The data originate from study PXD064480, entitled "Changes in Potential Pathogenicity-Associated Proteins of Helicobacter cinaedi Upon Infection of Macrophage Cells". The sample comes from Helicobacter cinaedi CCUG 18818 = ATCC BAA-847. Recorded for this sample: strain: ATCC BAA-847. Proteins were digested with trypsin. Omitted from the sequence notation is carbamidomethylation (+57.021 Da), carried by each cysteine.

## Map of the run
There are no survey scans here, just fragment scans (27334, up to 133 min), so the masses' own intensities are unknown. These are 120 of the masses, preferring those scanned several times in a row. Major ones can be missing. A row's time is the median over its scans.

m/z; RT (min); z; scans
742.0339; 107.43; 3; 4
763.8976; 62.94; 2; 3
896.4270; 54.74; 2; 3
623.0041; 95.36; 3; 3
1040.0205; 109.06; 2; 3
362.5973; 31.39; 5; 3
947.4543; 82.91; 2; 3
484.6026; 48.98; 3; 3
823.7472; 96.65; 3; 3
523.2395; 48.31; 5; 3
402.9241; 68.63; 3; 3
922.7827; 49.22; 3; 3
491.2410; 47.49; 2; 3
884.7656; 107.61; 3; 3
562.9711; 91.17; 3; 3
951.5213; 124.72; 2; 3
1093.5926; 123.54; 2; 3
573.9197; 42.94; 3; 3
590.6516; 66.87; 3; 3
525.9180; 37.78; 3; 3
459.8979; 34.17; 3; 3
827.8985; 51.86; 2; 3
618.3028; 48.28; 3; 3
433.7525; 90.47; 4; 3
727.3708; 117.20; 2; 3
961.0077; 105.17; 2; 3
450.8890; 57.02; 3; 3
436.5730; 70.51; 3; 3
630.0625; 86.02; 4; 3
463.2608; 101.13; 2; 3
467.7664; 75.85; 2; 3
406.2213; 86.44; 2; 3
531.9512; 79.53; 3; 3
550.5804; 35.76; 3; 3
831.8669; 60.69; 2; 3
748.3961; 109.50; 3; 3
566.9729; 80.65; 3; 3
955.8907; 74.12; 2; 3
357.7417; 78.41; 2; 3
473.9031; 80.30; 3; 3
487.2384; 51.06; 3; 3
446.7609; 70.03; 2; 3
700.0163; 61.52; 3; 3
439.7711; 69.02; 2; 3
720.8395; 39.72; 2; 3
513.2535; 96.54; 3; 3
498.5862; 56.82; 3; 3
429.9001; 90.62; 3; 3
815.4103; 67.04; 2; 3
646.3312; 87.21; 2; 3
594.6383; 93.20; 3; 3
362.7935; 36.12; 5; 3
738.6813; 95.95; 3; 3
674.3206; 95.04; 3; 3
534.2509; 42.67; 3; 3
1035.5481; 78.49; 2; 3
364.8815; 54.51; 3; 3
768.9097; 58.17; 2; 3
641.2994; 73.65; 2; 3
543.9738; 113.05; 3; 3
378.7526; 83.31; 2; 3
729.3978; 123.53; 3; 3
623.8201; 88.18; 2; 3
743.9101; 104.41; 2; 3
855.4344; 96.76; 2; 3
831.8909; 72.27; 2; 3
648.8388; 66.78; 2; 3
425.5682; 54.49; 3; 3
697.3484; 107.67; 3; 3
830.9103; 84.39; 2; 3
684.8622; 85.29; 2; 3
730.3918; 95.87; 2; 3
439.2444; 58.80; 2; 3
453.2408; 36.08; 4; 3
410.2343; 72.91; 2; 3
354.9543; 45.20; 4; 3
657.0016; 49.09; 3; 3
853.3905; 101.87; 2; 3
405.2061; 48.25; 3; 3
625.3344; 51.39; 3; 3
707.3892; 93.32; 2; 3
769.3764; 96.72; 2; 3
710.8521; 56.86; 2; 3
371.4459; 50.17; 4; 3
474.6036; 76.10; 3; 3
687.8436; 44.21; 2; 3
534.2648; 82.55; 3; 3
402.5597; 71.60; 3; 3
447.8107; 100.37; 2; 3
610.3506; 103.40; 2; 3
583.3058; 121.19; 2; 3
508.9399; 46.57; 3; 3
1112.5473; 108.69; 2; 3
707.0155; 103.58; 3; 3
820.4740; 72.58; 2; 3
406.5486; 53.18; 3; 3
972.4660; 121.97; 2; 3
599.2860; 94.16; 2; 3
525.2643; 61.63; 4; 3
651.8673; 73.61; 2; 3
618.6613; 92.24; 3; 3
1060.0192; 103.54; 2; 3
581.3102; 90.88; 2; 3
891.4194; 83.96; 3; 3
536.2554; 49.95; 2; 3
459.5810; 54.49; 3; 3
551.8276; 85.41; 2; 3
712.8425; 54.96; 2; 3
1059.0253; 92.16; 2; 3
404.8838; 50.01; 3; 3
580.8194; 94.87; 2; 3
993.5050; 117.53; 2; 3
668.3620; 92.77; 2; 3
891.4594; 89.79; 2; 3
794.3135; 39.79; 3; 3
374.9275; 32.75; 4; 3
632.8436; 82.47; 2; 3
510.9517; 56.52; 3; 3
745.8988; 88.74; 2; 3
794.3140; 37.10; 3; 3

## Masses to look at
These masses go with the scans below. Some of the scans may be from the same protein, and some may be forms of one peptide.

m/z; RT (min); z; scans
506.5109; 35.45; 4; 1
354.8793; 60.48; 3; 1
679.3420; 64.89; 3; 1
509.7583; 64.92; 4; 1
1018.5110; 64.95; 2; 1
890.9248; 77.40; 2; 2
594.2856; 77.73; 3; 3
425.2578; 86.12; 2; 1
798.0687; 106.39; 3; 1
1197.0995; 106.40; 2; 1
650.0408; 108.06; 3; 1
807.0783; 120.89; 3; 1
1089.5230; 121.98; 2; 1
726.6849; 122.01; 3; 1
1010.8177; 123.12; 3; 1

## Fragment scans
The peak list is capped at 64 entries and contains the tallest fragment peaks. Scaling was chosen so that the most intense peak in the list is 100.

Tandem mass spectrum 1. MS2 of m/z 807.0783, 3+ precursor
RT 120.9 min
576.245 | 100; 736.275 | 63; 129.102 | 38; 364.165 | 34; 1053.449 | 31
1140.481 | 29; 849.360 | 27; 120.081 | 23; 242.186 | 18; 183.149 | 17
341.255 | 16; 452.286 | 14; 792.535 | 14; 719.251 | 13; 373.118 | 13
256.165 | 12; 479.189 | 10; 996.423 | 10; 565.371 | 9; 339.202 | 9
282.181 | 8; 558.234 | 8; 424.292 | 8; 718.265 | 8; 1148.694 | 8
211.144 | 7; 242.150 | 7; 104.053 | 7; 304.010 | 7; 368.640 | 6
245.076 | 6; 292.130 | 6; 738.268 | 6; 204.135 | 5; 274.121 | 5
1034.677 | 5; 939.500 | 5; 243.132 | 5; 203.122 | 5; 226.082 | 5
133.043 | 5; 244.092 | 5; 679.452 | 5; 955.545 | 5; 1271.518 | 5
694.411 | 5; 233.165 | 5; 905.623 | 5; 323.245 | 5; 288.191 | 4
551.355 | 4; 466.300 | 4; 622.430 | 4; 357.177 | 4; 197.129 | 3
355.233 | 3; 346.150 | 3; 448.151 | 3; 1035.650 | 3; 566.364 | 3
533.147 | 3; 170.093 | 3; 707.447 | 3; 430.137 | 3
ID: LKVPIAGLIENMSGFICPDCGK, very high
From: Iron-sulfur cluster carrier protein (HCCG_01685, A0ABN0BBY4)
What each peak is:
imm M: 104.053
imm F: 120.081
y1-H2O: 129.102
imm C(cam): 133.043
VP internal: 197.129
y2: 204.135
b4-NH3++: 211.144
EN-H2O internal: 226.082
IAG internal: 242.150
b2: 242.186
IE internal: 243.132
EN internal: 244.092
IC internal: 274.121
PIA internal: 282.181
SGF internal: 292.130
b3-H2O: 323.245
PIAG internal: 339.202
b3: 341.255
IAGL internal: 355.233
IEN internal: 357.177
y3: 364.165
y6++: 368.640
CPD internal: 373.118
PDCG internal: 430.137
PIAGL internal: 452.286
y4: 479.189
CPDC internal: 533.147
y5-H2O: 558.234
PIAGLI internal: 565.371
y5: 576.245
b6: 622.430
b7: 679.452
y6-H2O: 718.265
y6-NH3: 719.251
y6: 736.275
b8: 792.535
y7: 849.360
b9: 905.623
y8: 996.423
b10: 1034.677
y9: 1053.449
y10: 1140.481
b11: 1148.694
y11: 1271.518

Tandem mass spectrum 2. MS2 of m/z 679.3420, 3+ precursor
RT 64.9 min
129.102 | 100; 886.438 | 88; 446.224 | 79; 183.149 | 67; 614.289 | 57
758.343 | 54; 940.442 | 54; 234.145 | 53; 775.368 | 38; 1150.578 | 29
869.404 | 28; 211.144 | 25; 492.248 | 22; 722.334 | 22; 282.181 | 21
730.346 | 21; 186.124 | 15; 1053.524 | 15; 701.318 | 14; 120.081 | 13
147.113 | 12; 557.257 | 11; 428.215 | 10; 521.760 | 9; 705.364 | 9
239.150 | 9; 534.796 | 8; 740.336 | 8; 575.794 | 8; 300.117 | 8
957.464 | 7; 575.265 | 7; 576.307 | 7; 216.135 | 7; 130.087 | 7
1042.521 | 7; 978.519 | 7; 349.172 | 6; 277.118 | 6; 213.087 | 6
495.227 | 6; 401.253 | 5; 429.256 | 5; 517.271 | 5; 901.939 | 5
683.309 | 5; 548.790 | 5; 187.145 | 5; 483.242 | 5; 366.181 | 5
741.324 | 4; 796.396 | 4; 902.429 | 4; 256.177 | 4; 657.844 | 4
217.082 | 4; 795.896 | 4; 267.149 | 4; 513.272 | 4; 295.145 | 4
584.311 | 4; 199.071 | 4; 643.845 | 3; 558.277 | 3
ID: VREGGDSGKPIAFFEPDSK, very high
From: Iron-sulfur cluster carrier protein (HCCG_01685, A0ABN0BBY4)
What each peak is:
b2-NH3++: 120.081
y1-H2O: 129.102
y1-NH3: 130.087
y1: 147.113
PI-CO internal: 183.149
GK internal: 186.124
PI internal: 211.144
PD internal: 213.087
y2-H2O: 216.135
y2: 234.145
b2-NH3: 239.150
b2: 256.177
FF-CO internal: 267.149
FE internal: 277.118
PIA internal: 282.181
FF internal: 295.145
PDS internal: 300.117
y3: 349.172
AFF internal: 366.181
y4-H2O: 428.215
y4: 446.224
b10-H2O++: 483.242
b10++: 492.248
AFFE internal: 495.227
b11++: 548.790
y5-H2O: 557.257
y5: 575.265
y10++: 575.794
b12++: 584.311
b6: 614.289
b13++: 657.844
b7-H2O: 683.309
b7: 701.318
PIAFFE internal: 705.364
y6: 722.334
a8: 730.346
b8-H2O: 740.336
b8: 758.343
b15++: 795.896
b15++ isotope: 796.396
y7: 869.404
b9: 886.438
b17++: 901.939
y8: 940.442
y9: 1053.524
y10: 1150.578

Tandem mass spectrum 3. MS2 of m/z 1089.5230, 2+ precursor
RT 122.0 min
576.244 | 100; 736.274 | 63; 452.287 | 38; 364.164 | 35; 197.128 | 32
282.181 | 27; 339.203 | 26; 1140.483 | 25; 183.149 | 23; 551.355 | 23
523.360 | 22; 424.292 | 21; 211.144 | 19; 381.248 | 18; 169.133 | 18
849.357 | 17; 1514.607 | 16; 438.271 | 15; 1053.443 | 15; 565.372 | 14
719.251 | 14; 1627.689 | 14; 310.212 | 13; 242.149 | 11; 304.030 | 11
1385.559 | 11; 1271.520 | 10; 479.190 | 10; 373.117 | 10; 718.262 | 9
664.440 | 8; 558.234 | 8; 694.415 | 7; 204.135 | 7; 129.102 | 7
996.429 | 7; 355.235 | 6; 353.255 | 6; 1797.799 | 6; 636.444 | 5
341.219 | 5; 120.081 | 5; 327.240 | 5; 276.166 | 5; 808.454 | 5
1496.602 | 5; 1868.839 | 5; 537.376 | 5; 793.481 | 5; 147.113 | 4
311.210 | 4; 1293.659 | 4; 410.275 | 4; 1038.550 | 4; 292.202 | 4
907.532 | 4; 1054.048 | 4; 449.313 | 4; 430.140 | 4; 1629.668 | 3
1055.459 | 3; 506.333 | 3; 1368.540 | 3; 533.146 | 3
Against scan 1, the neutral mass is about 241.18 Da lighter. Shared peaks include scan 1's y4, y5, y6, y7, y8, y9, y10 and y11. Shifted by that mass: that scan's b6 to 381.248 (b4 here), b7 to 438.271 (b5 here), b8 to 551.355 (b6 here), b9 to 664.440 (b7 here), b10 to 793.481 (b8 here).
ID: VPIAGLIENMSGFICPDCGK, very high
From: Iron-sulfur cluster carrier protein (HCCG_01685, A0ABN0BBY4)
What each peak is:
imm F: 120.081
y1-H2O: 129.102
y1: 147.113
a2: 169.133
PI-CO internal: 183.149
b2: 197.128
y2: 204.135
PI internal: 211.144
IAG internal: 242.149
PIA internal: 282.181
b3-H2O: 292.202
b3: 310.212
PIAG internal: 339.203
a4: 353.255
IAGL internal: 355.235
y3: 364.164
CPD internal: 373.117
b4: 381.248
a5: 410.275
PDCG internal: 430.140
b5: 438.271
PIAGL internal: 452.287
y4: 479.190
a6: 523.360
CPDC internal: 533.146
b6: 551.355
y5-H2O: 558.234
PIAGLI internal: 565.372
y5: 576.244
a7: 636.444
b7: 664.440
y6-H2O: 718.262
y6-NH3: 719.251
y6: 736.274
b8: 793.481
y7: 849.357
b9: 907.532
y8: 996.429
y9: 1053.443
y10: 1140.483
y11: 1271.520
y12-NH3: 1368.540
y12: 1385.559
y13-H2O: 1496.602
y13: 1514.607
y14: 1627.689
y16: 1797.799
y17: 1868.839

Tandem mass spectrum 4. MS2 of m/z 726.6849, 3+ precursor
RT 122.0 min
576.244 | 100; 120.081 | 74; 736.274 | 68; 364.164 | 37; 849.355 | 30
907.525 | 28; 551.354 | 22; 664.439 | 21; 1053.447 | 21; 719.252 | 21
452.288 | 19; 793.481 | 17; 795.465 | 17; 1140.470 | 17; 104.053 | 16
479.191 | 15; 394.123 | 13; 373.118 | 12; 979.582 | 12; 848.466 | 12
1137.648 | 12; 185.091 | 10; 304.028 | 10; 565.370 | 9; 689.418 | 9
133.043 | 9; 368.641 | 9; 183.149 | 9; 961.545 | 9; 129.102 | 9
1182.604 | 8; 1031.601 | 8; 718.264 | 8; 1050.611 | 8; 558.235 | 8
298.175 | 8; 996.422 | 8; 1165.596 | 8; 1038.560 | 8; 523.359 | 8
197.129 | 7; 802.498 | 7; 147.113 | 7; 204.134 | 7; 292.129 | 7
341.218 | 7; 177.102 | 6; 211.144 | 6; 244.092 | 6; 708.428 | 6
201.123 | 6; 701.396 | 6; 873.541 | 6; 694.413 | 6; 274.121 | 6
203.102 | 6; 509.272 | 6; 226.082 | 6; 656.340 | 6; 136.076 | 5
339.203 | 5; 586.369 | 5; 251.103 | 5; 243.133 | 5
Same neutral mass as scan 3, in a different charge state and at about the same time. The peaks in common include that scan's y3, y4, y5, y6, y7, y8, y9 and y10.
ID: VPIAGLIENMSGFICPDCGK, very high
From: Iron-sulfur cluster carrier protein (HCCG_01685, A0ABN0BBY4)
What each peak is:
imm M: 104.053
imm F: 120.081
y1-H2O: 129.102
imm C(cam): 133.043
y1: 147.113
PI-CO internal: 183.149
b2: 197.129
y2: 204.134
PI internal: 211.144
EN-H2O internal: 226.082
IE internal: 243.133
EN internal: 244.092
IC internal: 274.121
SGF internal: 292.129
PIAG internal: 339.203
y3: 364.164
y6++: 368.641
CPD internal: 373.118
PIAGL internal: 452.288
y4: 479.191
a6: 523.359
b6: 551.354
y5-H2O: 558.235
PIAGLI internal: 565.370
y5: 576.244
b7: 664.439
y6-H2O: 718.264
y6-NH3: 719.252
y6: 736.274
b8: 793.481
y7: 849.355
b9: 907.525
y8: 996.422
b10: 1038.560
y9: 1053.447
y10: 1140.470
b12-NH3: 1165.596

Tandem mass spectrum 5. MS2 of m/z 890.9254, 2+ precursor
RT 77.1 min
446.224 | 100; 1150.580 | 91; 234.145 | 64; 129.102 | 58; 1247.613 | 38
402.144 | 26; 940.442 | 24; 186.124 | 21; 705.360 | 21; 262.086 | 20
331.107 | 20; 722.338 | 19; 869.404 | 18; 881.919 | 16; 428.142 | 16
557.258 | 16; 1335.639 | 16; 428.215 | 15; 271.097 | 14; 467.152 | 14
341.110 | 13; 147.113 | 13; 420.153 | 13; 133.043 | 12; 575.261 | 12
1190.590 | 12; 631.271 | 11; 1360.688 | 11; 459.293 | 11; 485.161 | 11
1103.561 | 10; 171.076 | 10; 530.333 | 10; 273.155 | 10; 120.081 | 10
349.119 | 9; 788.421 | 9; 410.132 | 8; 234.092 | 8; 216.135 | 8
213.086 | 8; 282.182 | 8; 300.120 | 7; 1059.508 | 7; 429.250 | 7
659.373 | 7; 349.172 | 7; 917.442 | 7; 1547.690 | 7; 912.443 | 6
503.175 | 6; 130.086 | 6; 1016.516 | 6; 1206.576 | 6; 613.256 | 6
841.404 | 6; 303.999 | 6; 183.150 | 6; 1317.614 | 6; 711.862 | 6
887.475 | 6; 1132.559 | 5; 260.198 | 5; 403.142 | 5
Compared with scan 2, the neutral mass is about 255.17 Da lighter. Shared peaks include that scan's y2, y3, y4, y5, y6, y7, y8 and y10. Shifted by that mass: scan 2's b8 to 503.175 (b6 here), b9 to 631.271 (b7 here).
ID: EGGDSGKPIAFFEPDSK, very high
From: Iron-sulfur cluster carrier protein (HCCG_01685, A0ABN0BBY4)
What each peak is:
imm F: 120.081
y1-H2O: 129.102
y1-NH3: 130.086
y1: 147.113
GK internal: 186.124
PD internal: 213.086
y2-H2O: 216.135
y2: 234.145
SGK internal: 273.155
PIA internal: 282.182
PDS internal: 300.120
b4-H2O: 341.110
y3: 349.172
b5-H2O: 428.142
y4-H2O: 428.215
PIAF internal: 429.250
y4: 446.224
b6-H2O: 485.161
b6: 503.175
y5-H2O: 557.258
y5: 575.261
b7-H2O: 613.256
b7: 631.271
PIAFFE internal: 705.360
y13++: 711.862
y6: 722.338
b9: 841.404
y7: 869.404
parent-H2O++: 881.919
b10: 912.443
y8: 940.442
b11: 1059.508
y10-H2O: 1132.559
y10: 1150.580
b12: 1206.576
b13-H2O: 1317.614
b13: 1335.639
b15: 1547.690

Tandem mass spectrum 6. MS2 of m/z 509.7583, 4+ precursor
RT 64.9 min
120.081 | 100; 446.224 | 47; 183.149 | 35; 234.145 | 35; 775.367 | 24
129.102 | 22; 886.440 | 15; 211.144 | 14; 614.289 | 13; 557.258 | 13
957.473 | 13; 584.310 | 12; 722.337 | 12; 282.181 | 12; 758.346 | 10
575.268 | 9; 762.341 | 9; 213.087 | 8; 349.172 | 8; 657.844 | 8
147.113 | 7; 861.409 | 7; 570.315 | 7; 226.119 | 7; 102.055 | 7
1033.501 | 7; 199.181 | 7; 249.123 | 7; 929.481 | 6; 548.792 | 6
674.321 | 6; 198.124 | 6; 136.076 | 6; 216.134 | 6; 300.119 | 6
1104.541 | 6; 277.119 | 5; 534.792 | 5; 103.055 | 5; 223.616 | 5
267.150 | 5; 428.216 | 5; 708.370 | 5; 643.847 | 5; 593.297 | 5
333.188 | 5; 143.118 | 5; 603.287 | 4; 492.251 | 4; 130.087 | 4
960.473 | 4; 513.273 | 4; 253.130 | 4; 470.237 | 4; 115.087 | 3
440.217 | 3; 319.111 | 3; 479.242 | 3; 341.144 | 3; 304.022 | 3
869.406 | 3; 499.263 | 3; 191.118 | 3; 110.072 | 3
Same neutral mass as scan 2, at another charge and at about the same time. The peaks in common include that scan's b13++, y1, y2, y3, y4, y5, y6 and y7.
ID: VREGGDSGKPIAFFEPDSK, very high
From: Iron-sulfur cluster carrier protein (HCCG_01685, A0ABN0BBY4)
What each peak is:
imm E: 102.055
b2-NH3++: 120.081
y1-H2O: 129.102
y1-NH3: 130.087
y1: 147.113
PI-CO internal: 183.149
PI internal: 211.144
PD internal: 213.087
y2-H2O: 216.134
y4++: 223.616
y2: 234.145
FE-CO internal: 249.123
FE internal: 277.119
PIA internal: 282.181
PDS internal: 300.119
y3: 349.172
y4-H2O: 428.216
y4: 446.224
b10++: 492.251
b5: 499.263
b11++: 548.792
y5-H2O: 557.258
y5: 575.268
b12++: 584.310
b6: 614.289
b13++: 657.844
y6: 722.337
b8: 758.346
y7: 869.406
b9: 886.440

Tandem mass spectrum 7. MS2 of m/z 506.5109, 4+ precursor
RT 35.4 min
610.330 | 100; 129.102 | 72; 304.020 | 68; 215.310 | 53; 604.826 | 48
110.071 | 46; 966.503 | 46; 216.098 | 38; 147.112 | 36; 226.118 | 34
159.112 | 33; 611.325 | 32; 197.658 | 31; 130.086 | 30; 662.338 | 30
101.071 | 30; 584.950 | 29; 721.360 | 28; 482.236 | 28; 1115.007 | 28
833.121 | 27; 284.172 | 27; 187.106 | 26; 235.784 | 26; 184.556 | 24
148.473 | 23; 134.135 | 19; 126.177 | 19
ID: VSSQNLADNKDIQPTQHK, high
From: Iron-sulfur cluster carrier protein (HCCG_01685, A0ABN0BBY4)
What each peak is:
imm Q: 101.071
imm H: 110.071
y1-H2O: 129.102
y1-NH3: 130.086
y1: 147.112
a2: 159.112
b2: 187.106
SQ internal: 216.098
QP internal: 226.118
y2: 284.172
y10++: 604.826
y5: 610.330
b6-H2O: 611.325
y11++: 662.338
y6-NH3: 721.360
y8: 966.503

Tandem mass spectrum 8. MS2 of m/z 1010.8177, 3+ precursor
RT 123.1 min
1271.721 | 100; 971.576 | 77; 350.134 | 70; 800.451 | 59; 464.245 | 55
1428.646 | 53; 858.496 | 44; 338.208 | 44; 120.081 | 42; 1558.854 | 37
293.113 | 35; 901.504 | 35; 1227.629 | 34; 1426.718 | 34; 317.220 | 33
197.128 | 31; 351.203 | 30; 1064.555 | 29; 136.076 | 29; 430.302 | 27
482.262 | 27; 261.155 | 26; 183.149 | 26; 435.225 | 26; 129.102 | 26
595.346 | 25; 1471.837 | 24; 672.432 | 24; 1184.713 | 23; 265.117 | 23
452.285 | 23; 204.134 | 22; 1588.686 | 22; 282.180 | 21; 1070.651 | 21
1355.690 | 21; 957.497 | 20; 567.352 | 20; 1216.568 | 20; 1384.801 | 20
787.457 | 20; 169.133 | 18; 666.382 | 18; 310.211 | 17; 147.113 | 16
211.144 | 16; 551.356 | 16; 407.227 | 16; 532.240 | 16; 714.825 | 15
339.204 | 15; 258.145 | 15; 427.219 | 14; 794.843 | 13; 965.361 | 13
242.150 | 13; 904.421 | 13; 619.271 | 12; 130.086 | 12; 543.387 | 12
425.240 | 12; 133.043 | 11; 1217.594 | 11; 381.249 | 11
Relative to scan 4, the neutral mass is about 852.40 Da heavier. Recurring here: scan 4's b2, b6, y1 and y2. Moved by the same mass, divided by the ion's charge: that scan's y3 to 1216.568 (y10 here), y5 to 1428.646 (y12 here), y6 to 1588.686 (y13 here), y6++ to 794.843 (y13++ here).
ID: VPIAGLIENMSGFICPDCGKEYDIFGK, high
From: Iron-sulfur cluster carrier protein (HCCG_01685, A0ABN0BBY4)
What each peak is:
imm F: 120.081
y1-H2O: 129.102
y1-NH3: 130.086
imm C(cam): 133.043
imm Y: 136.076
y1: 147.113
a2: 169.133
b2: 197.128
y2: 204.134
IAG internal: 242.150
PIA internal: 282.180
b3: 310.211
PIAG internal: 339.204
y3: 351.203
b4: 381.249
PIAGL internal: 452.285
b6: 551.356
y12++: 714.825
y13++: 794.843
y10: 1216.568
y12: 1428.646
y13: 1588.686

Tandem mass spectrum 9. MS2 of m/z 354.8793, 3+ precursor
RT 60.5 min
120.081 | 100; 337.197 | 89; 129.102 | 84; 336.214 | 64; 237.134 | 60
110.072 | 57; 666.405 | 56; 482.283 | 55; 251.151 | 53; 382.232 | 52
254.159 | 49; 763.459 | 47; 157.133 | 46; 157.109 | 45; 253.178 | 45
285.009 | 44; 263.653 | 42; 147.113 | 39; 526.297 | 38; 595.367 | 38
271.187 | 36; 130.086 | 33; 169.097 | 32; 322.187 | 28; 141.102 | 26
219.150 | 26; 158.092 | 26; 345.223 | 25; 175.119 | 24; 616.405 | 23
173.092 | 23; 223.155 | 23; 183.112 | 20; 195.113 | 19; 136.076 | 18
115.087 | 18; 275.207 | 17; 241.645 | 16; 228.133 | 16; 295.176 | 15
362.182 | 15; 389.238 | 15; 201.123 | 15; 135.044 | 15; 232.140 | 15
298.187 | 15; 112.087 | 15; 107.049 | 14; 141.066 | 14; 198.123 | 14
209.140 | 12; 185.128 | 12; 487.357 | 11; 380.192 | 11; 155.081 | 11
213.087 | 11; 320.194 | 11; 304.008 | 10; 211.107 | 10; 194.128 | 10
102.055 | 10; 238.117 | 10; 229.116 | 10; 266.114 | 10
ID: LNAPALHIGR at M+1, very high
From: Thiamine-phosphate synthase (thiE, A0AAI8MMF0)
What each peak is:
imm H: 110.072
imm R-NH3: 112.087
y1-H2O: 157.109
y1-NH3: 158.092
y1: 175.119
b2-NH3: 211.107
b2: 228.133
y2: 232.140
y4++: 241.645
y5++: 298.187
ALH internal: 322.187
y3: 345.223
y7++: 382.232
y4: 482.283
y5: 595.367
y6: 666.405
y7: 763.459

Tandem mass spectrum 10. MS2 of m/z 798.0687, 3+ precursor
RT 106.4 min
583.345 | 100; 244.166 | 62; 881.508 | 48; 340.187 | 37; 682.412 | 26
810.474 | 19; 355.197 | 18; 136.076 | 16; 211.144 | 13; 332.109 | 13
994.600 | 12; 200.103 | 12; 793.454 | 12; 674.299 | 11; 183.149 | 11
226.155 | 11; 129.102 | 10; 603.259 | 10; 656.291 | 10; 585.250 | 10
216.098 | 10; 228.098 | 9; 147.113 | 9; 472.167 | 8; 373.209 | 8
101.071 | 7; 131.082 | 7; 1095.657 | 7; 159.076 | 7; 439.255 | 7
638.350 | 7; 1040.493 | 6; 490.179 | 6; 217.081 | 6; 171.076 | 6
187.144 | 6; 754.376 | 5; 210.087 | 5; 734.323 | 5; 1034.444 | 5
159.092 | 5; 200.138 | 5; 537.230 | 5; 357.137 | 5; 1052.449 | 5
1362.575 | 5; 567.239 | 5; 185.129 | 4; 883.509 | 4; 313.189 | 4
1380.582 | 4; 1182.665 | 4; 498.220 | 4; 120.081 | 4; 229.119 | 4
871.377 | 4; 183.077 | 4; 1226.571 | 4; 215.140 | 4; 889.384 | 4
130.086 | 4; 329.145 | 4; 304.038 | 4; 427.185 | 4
ID: GTSEDLASQYGTSTLAQVPLEPK, very high
From: Iron-sulfur cluster carrier protein (HCCG_01685, A0ABN0BBY4)
What each peak is:
imm Q: 101.071
y1-H2O: 129.102
y1-NH3: 130.086
a2: 131.082
imm Y: 136.076
y1: 147.113
b2: 159.076
PL-CO internal: 183.149
LA internal: 185.129
TL-CO internal: 187.144
AQ internal: 200.103
PL internal: 211.144
TL internal: 215.140
SQ internal: 216.098
SE internal: 217.081
y2-H2O: 226.155
b3-H2O: 228.098
DL internal: 229.119
y2: 244.166
LAQ internal: 313.189
SED internal: 332.109
PLE internal: 340.187
y3-H2O: 355.197
b4-H2O: 357.137
y3: 373.209
VPLE internal: 439.255
b5-H2O: 472.167
b5: 490.179
y5: 583.345
b6-H2O: 585.250
b6: 603.259
b7-H2O: 656.291
b7: 674.299
y6: 682.412
y7-NH3: 793.454
y7: 810.474
b9-H2O: 871.377
y8: 881.508
b9: 889.384
y9: 994.600
b10-H2O: 1034.444
b10: 1052.449
y11: 1182.665
b14-H2O: 1380.582

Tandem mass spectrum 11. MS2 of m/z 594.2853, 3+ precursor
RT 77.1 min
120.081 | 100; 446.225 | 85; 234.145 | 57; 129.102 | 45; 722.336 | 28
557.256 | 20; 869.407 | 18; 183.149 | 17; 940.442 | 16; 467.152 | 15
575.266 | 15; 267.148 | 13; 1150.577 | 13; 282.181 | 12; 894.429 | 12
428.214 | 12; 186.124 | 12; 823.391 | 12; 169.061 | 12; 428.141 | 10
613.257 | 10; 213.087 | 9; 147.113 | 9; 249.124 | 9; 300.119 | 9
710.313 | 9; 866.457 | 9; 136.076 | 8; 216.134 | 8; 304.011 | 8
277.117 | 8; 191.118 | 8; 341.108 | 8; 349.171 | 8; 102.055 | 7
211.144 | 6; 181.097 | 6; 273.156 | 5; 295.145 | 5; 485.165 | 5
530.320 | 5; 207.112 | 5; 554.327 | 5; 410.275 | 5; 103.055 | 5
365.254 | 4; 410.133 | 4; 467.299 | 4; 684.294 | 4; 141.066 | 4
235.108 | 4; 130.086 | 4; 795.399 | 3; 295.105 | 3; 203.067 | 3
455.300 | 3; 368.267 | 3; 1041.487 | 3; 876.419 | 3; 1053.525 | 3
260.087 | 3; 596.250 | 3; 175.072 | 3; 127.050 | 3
The same neutral mass as scan 5, in a different charge state and at about the same time. The peaks in common include that scan's y2, y3, y4, y5, y6, y7, y8 and y10.
ID: EGGDSGKPIAFFEPDSK, very high
From: Iron-sulfur cluster carrier protein (HCCG_01685, A0ABN0BBY4)
What each peak is:
a1: 102.055
imm F: 120.081
y1-H2O: 129.102
y1-NH3: 130.086
y1: 147.113
b2-H2O: 169.061
DS-CO internal: 175.072
PI-CO internal: 183.149
GK internal: 186.124
DS internal: 203.067
PI internal: 211.144
PD internal: 213.087
y2-H2O: 216.134
y2: 234.145
FE-CO internal: 249.124
GDS internal: 260.087
FF-CO internal: 267.148
SGK internal: 273.156
FE internal: 277.117
PIA internal: 282.181
FF internal: 295.145
PDS internal: 300.119
b4-H2O: 341.108
y3: 349.171
KPIA internal: 410.275
b5-H2O: 428.141
y4-H2O: 428.214
y4: 446.225
b6-H2O: 485.165
y5-H2O: 557.256
y5: 575.266
b7-H2O: 613.257
b8-H2O: 710.313
y6: 722.336
b9-H2O: 823.391
y7: 869.407
b10-H2O: 894.429
y8: 940.442
y9: 1053.525
y10: 1150.577

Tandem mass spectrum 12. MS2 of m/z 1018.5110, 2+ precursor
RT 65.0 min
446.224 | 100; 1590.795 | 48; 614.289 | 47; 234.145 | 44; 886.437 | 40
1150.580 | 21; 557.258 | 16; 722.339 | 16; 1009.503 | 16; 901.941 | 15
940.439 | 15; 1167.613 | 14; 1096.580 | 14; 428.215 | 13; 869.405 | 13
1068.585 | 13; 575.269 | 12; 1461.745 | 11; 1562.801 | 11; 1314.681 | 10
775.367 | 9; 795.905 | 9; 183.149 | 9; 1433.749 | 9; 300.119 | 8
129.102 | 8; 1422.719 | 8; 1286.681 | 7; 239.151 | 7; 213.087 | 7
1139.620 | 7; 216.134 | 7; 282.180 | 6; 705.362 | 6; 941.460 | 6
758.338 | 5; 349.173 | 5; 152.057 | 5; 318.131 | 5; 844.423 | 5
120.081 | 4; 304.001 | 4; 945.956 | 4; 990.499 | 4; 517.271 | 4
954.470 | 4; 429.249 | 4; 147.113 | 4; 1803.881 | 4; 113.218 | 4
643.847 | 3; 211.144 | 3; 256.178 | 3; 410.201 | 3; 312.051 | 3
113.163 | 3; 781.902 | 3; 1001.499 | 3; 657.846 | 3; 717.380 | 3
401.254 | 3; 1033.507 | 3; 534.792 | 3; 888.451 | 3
Same neutral mass as scan 2, at another charge and at about the same time. Shared peaks include that scan's y2, y3, y4, y5, y6, y7, y8 and y10.
ID: VREGGDSGKPIAFFEPDSK, very high
From: Iron-sulfur cluster carrier protein (HCCG_01685, A0ABN0BBY4)
What each peak is:
imm F: 120.081
y1-H2O: 129.102
y1: 147.113
PI-CO internal: 183.149
PI internal: 211.144
PD internal: 213.087
y2-H2O: 216.134
y2: 234.145
b2-NH3: 239.151
b2: 256.178
PIA internal: 282.180
PDS internal: 300.119
y3: 349.173
y4-H2O: 428.215
PIAF internal: 429.249
y4: 446.224
y5-H2O: 557.258
y5: 575.269
b6: 614.289
b13++: 657.846
PIAFFE internal: 705.362
y6: 722.339
b8: 758.338
b15++: 795.905
b16++: 844.423
y7: 869.405
b9: 886.437
b17++: 901.941
y8: 940.439
parent-H2O++: 1009.503
a11: 1068.585
b11: 1096.580
a12: 1139.620
y10: 1150.580
b12: 1167.613
a13: 1286.681
b13: 1314.681
y13: 1422.719
a14: 1433.749
b14: 1461.745
a15: 1562.801
b15: 1590.795

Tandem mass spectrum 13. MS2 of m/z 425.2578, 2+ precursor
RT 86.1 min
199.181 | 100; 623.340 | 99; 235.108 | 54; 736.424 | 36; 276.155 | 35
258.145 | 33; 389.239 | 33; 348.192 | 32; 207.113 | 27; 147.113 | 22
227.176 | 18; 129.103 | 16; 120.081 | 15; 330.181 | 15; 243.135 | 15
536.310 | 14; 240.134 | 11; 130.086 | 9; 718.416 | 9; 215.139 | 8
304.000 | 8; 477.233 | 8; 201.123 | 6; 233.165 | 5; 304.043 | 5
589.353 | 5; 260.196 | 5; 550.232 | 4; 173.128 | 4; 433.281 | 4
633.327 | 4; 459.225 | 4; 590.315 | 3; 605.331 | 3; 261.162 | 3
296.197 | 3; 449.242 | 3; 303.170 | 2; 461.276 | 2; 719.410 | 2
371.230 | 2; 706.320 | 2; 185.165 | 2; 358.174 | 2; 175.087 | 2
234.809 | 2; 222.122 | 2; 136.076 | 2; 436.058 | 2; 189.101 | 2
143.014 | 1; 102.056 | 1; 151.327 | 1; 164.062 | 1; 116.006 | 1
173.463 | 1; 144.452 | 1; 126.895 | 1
ID: LLSFLEK, low; alternatively ILSFLEK, low
From: Iron-sulfur cluster carrier protein (HCCG_01685, A0ABN0BBY4)
What each peak is under the best match:
imm E: 102.056
imm F: 120.081
y1-H2O: 129.103
y1-NH3: 130.086
y1: 147.113
LS-CO internal: 173.128
a2: 199.181
LS internal: 201.123
SF-CO internal: 207.113
LE-CO internal: 215.139
b2: 227.176
FL-CO internal: 233.165
SF internal: 235.108
LE internal: 243.135
y2-H2O: 258.145
FL internal: 261.162
y2: 276.155
b3-H2O: 296.197
y5-H2O++: 303.170
LSF-H2O internal: 330.181
LSF internal: 348.192
y3-H2O: 371.230
y3: 389.239
a4: 433.281
b4: 461.276
SFLE internal: 477.233
y4: 536.310
y5-H2O: 605.331
y5: 623.340
y6-H2O: 718.416
y6: 736.424

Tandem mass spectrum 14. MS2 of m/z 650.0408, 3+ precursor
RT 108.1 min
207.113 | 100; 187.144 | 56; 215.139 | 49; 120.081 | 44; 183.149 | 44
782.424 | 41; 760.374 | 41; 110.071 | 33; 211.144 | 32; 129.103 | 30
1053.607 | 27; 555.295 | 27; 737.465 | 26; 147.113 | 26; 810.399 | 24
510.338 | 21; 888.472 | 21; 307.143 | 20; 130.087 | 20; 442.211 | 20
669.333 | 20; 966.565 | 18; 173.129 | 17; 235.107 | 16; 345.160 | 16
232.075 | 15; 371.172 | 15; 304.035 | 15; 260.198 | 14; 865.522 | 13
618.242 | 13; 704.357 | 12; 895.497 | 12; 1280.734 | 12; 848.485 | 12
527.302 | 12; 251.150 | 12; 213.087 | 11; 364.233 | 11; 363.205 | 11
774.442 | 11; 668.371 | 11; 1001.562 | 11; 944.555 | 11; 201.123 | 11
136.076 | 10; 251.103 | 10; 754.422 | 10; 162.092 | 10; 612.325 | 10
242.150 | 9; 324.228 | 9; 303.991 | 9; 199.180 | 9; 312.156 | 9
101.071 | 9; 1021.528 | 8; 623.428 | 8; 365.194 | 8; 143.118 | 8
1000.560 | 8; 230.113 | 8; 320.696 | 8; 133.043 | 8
ID: IPICAIGGISTQNIHLLK, very high
From: Thiamine-phosphate synthase (thiE, A0AAI8MMF0)
What each peak is:
imm Q: 101.071
imm H: 110.071
y1-H2O: 129.103
y1-NH3: 130.087
imm C(cam): 133.043
y1: 147.113
a2: 183.149
y3++: 187.144
b2: 211.144
AIG internal: 242.150
y2: 260.198
b3: 324.228
ICA internal: 345.160
IHL internal: 364.233
NIH internal: 365.194
PIC internal: 371.172
PICA internal: 442.211
y4: 510.338
y9++: 527.302
b5: 555.295
y5: 623.428
b6: 668.371
y6: 737.465
b8: 782.424
y7-NH3: 848.485
y7: 865.522
b9: 895.497
y8: 966.565
y9: 1053.607
y12: 1280.734

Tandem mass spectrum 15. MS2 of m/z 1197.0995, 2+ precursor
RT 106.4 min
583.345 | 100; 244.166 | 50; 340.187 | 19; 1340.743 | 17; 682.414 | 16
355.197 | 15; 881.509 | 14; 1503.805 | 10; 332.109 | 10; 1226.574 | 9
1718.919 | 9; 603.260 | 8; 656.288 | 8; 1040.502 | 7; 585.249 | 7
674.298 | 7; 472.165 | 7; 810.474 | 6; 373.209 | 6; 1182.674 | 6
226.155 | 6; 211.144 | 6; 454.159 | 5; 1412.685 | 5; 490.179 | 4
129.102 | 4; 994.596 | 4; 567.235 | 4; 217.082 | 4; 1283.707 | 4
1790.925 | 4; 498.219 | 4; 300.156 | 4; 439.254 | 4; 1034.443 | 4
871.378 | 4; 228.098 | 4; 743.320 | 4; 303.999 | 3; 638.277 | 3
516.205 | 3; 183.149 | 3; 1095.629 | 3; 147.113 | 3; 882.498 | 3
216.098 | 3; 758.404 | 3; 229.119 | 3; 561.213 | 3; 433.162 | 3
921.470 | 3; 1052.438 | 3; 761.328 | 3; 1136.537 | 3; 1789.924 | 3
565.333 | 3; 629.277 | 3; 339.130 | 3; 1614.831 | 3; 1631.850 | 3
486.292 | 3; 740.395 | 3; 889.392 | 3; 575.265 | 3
ID: GTSEDLASQYGTSTLAQVPLEPK at M+1, very high
From: Iron-sulfur cluster carrier protein (HCCG_01685, A0ABN0BBY4)
What each peak is:
y1-H2O: 129.102
y1: 147.113
PL-CO internal: 183.149
PL internal: 211.144
SQ internal: 216.098
SE internal: 217.082
y2-H2O: 226.155
b3-H2O: 228.098
DL internal: 229.119
y2: 244.166
DLA internal: 300.156
SED internal: 332.109
PLE internal: 340.187
y3-H2O: 355.197
y3: 373.209
VPLE internal: 439.254
b5-H2O: 472.165
y4: 486.292
b5: 490.179
y5-H2O: 565.333
a6: 575.265
y5: 583.345
b6-H2O: 585.249
b6: 603.260
b7-H2O: 656.288
b7: 674.298
y6: 682.414
b8-H2O: 743.320
b8: 761.328
y7: 810.474
b9-H2O: 871.378
y8: 881.509
b9: 889.392
y9: 994.596
b10-H2O: 1034.443
y10: 1095.629
y11: 1182.674
y12: 1283.707
y13: 1340.743
y14: 1503.805
y15-NH3: 1614.831
y15: 1631.850
y17: 1789.924
y17 isotope: 1790.925

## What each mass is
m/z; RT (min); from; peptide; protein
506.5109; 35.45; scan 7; VSSQNLADNKDIQPTQHK; Iron-sulfur cluster carrier protein (A0ABN0BBY4)
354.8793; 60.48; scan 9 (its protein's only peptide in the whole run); LNAPALHIGR at M+1; thiE (rests on one peptide)
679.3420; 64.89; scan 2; VREGGDSGKPIAFFEPDSK; Iron-sulfur cluster carrier protein (A0ABN0BBY4)
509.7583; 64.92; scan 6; VREGGDSGKPIAFFEPDSK; Iron-sulfur cluster carrier protein (A0ABN0BBY4)
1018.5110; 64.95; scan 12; VREGGDSGKPIAFFEPDSK; Iron-sulfur cluster carrier protein (A0ABN0BBY4)
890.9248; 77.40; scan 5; EGGDSGKPIAFFEPDSK; Iron-sulfur cluster carrier protein (A0ABN0BBY4)
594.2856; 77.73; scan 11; EGGDSGKPIAFFEPDSK; Iron-sulfur cluster carrier protein (A0ABN0BBY4)
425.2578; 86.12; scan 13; LLSFLEK (I or L uncertain); Iron-sulfur cluster carrier protein (A0ABN0BBY4)
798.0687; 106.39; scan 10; GTSEDLASQYGTSTLAQVPLEPK; Iron-sulfur cluster carrier protein (A0ABN0BBY4)
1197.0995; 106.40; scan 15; GTSEDLASQYGTSTLAQVPLEPK at M+1; Iron-sulfur cluster carrier protein (A0ABN0BBY4)
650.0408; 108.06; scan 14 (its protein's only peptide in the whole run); IPICAIGGISTQNIHLLK; thiE (rests on one peptide)
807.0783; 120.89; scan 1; LKVPIAGLIENMSGFICPDCGK; Iron-sulfur cluster carrier protein (A0ABN0BBY4)
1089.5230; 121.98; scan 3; VPIAGLIENMSGFICPDCGK; Iron-sulfur cluster carrier protein (A0ABN0BBY4)
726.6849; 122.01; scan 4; VPIAGLIENMSGFICPDCGK; Iron-sulfur cluster carrier protein (A0ABN0BBY4)
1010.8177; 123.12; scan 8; VPIAGLIENMSGFICPDCGKEYDIFGK; Iron-sulfur cluster carrier protein (A0ABN0BBY4)

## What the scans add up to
- Scans 1, 2, 3, 4, 5, 6, 7, 8, 10, 11, 12, 13 and 15: 8 peptides of Iron-sulfur cluster carrier protein (HCCG_01685, A0ABN0BBY4). These scans cover residues 261-331 and 343-367 of its 368 residues.
- Scans 9 and 14: 2 peptides of Thiamine-phosphate synthase (thiE, A0AAI8MMF0). These scans cover residues 81-90 and 159-176 of its 231 residues.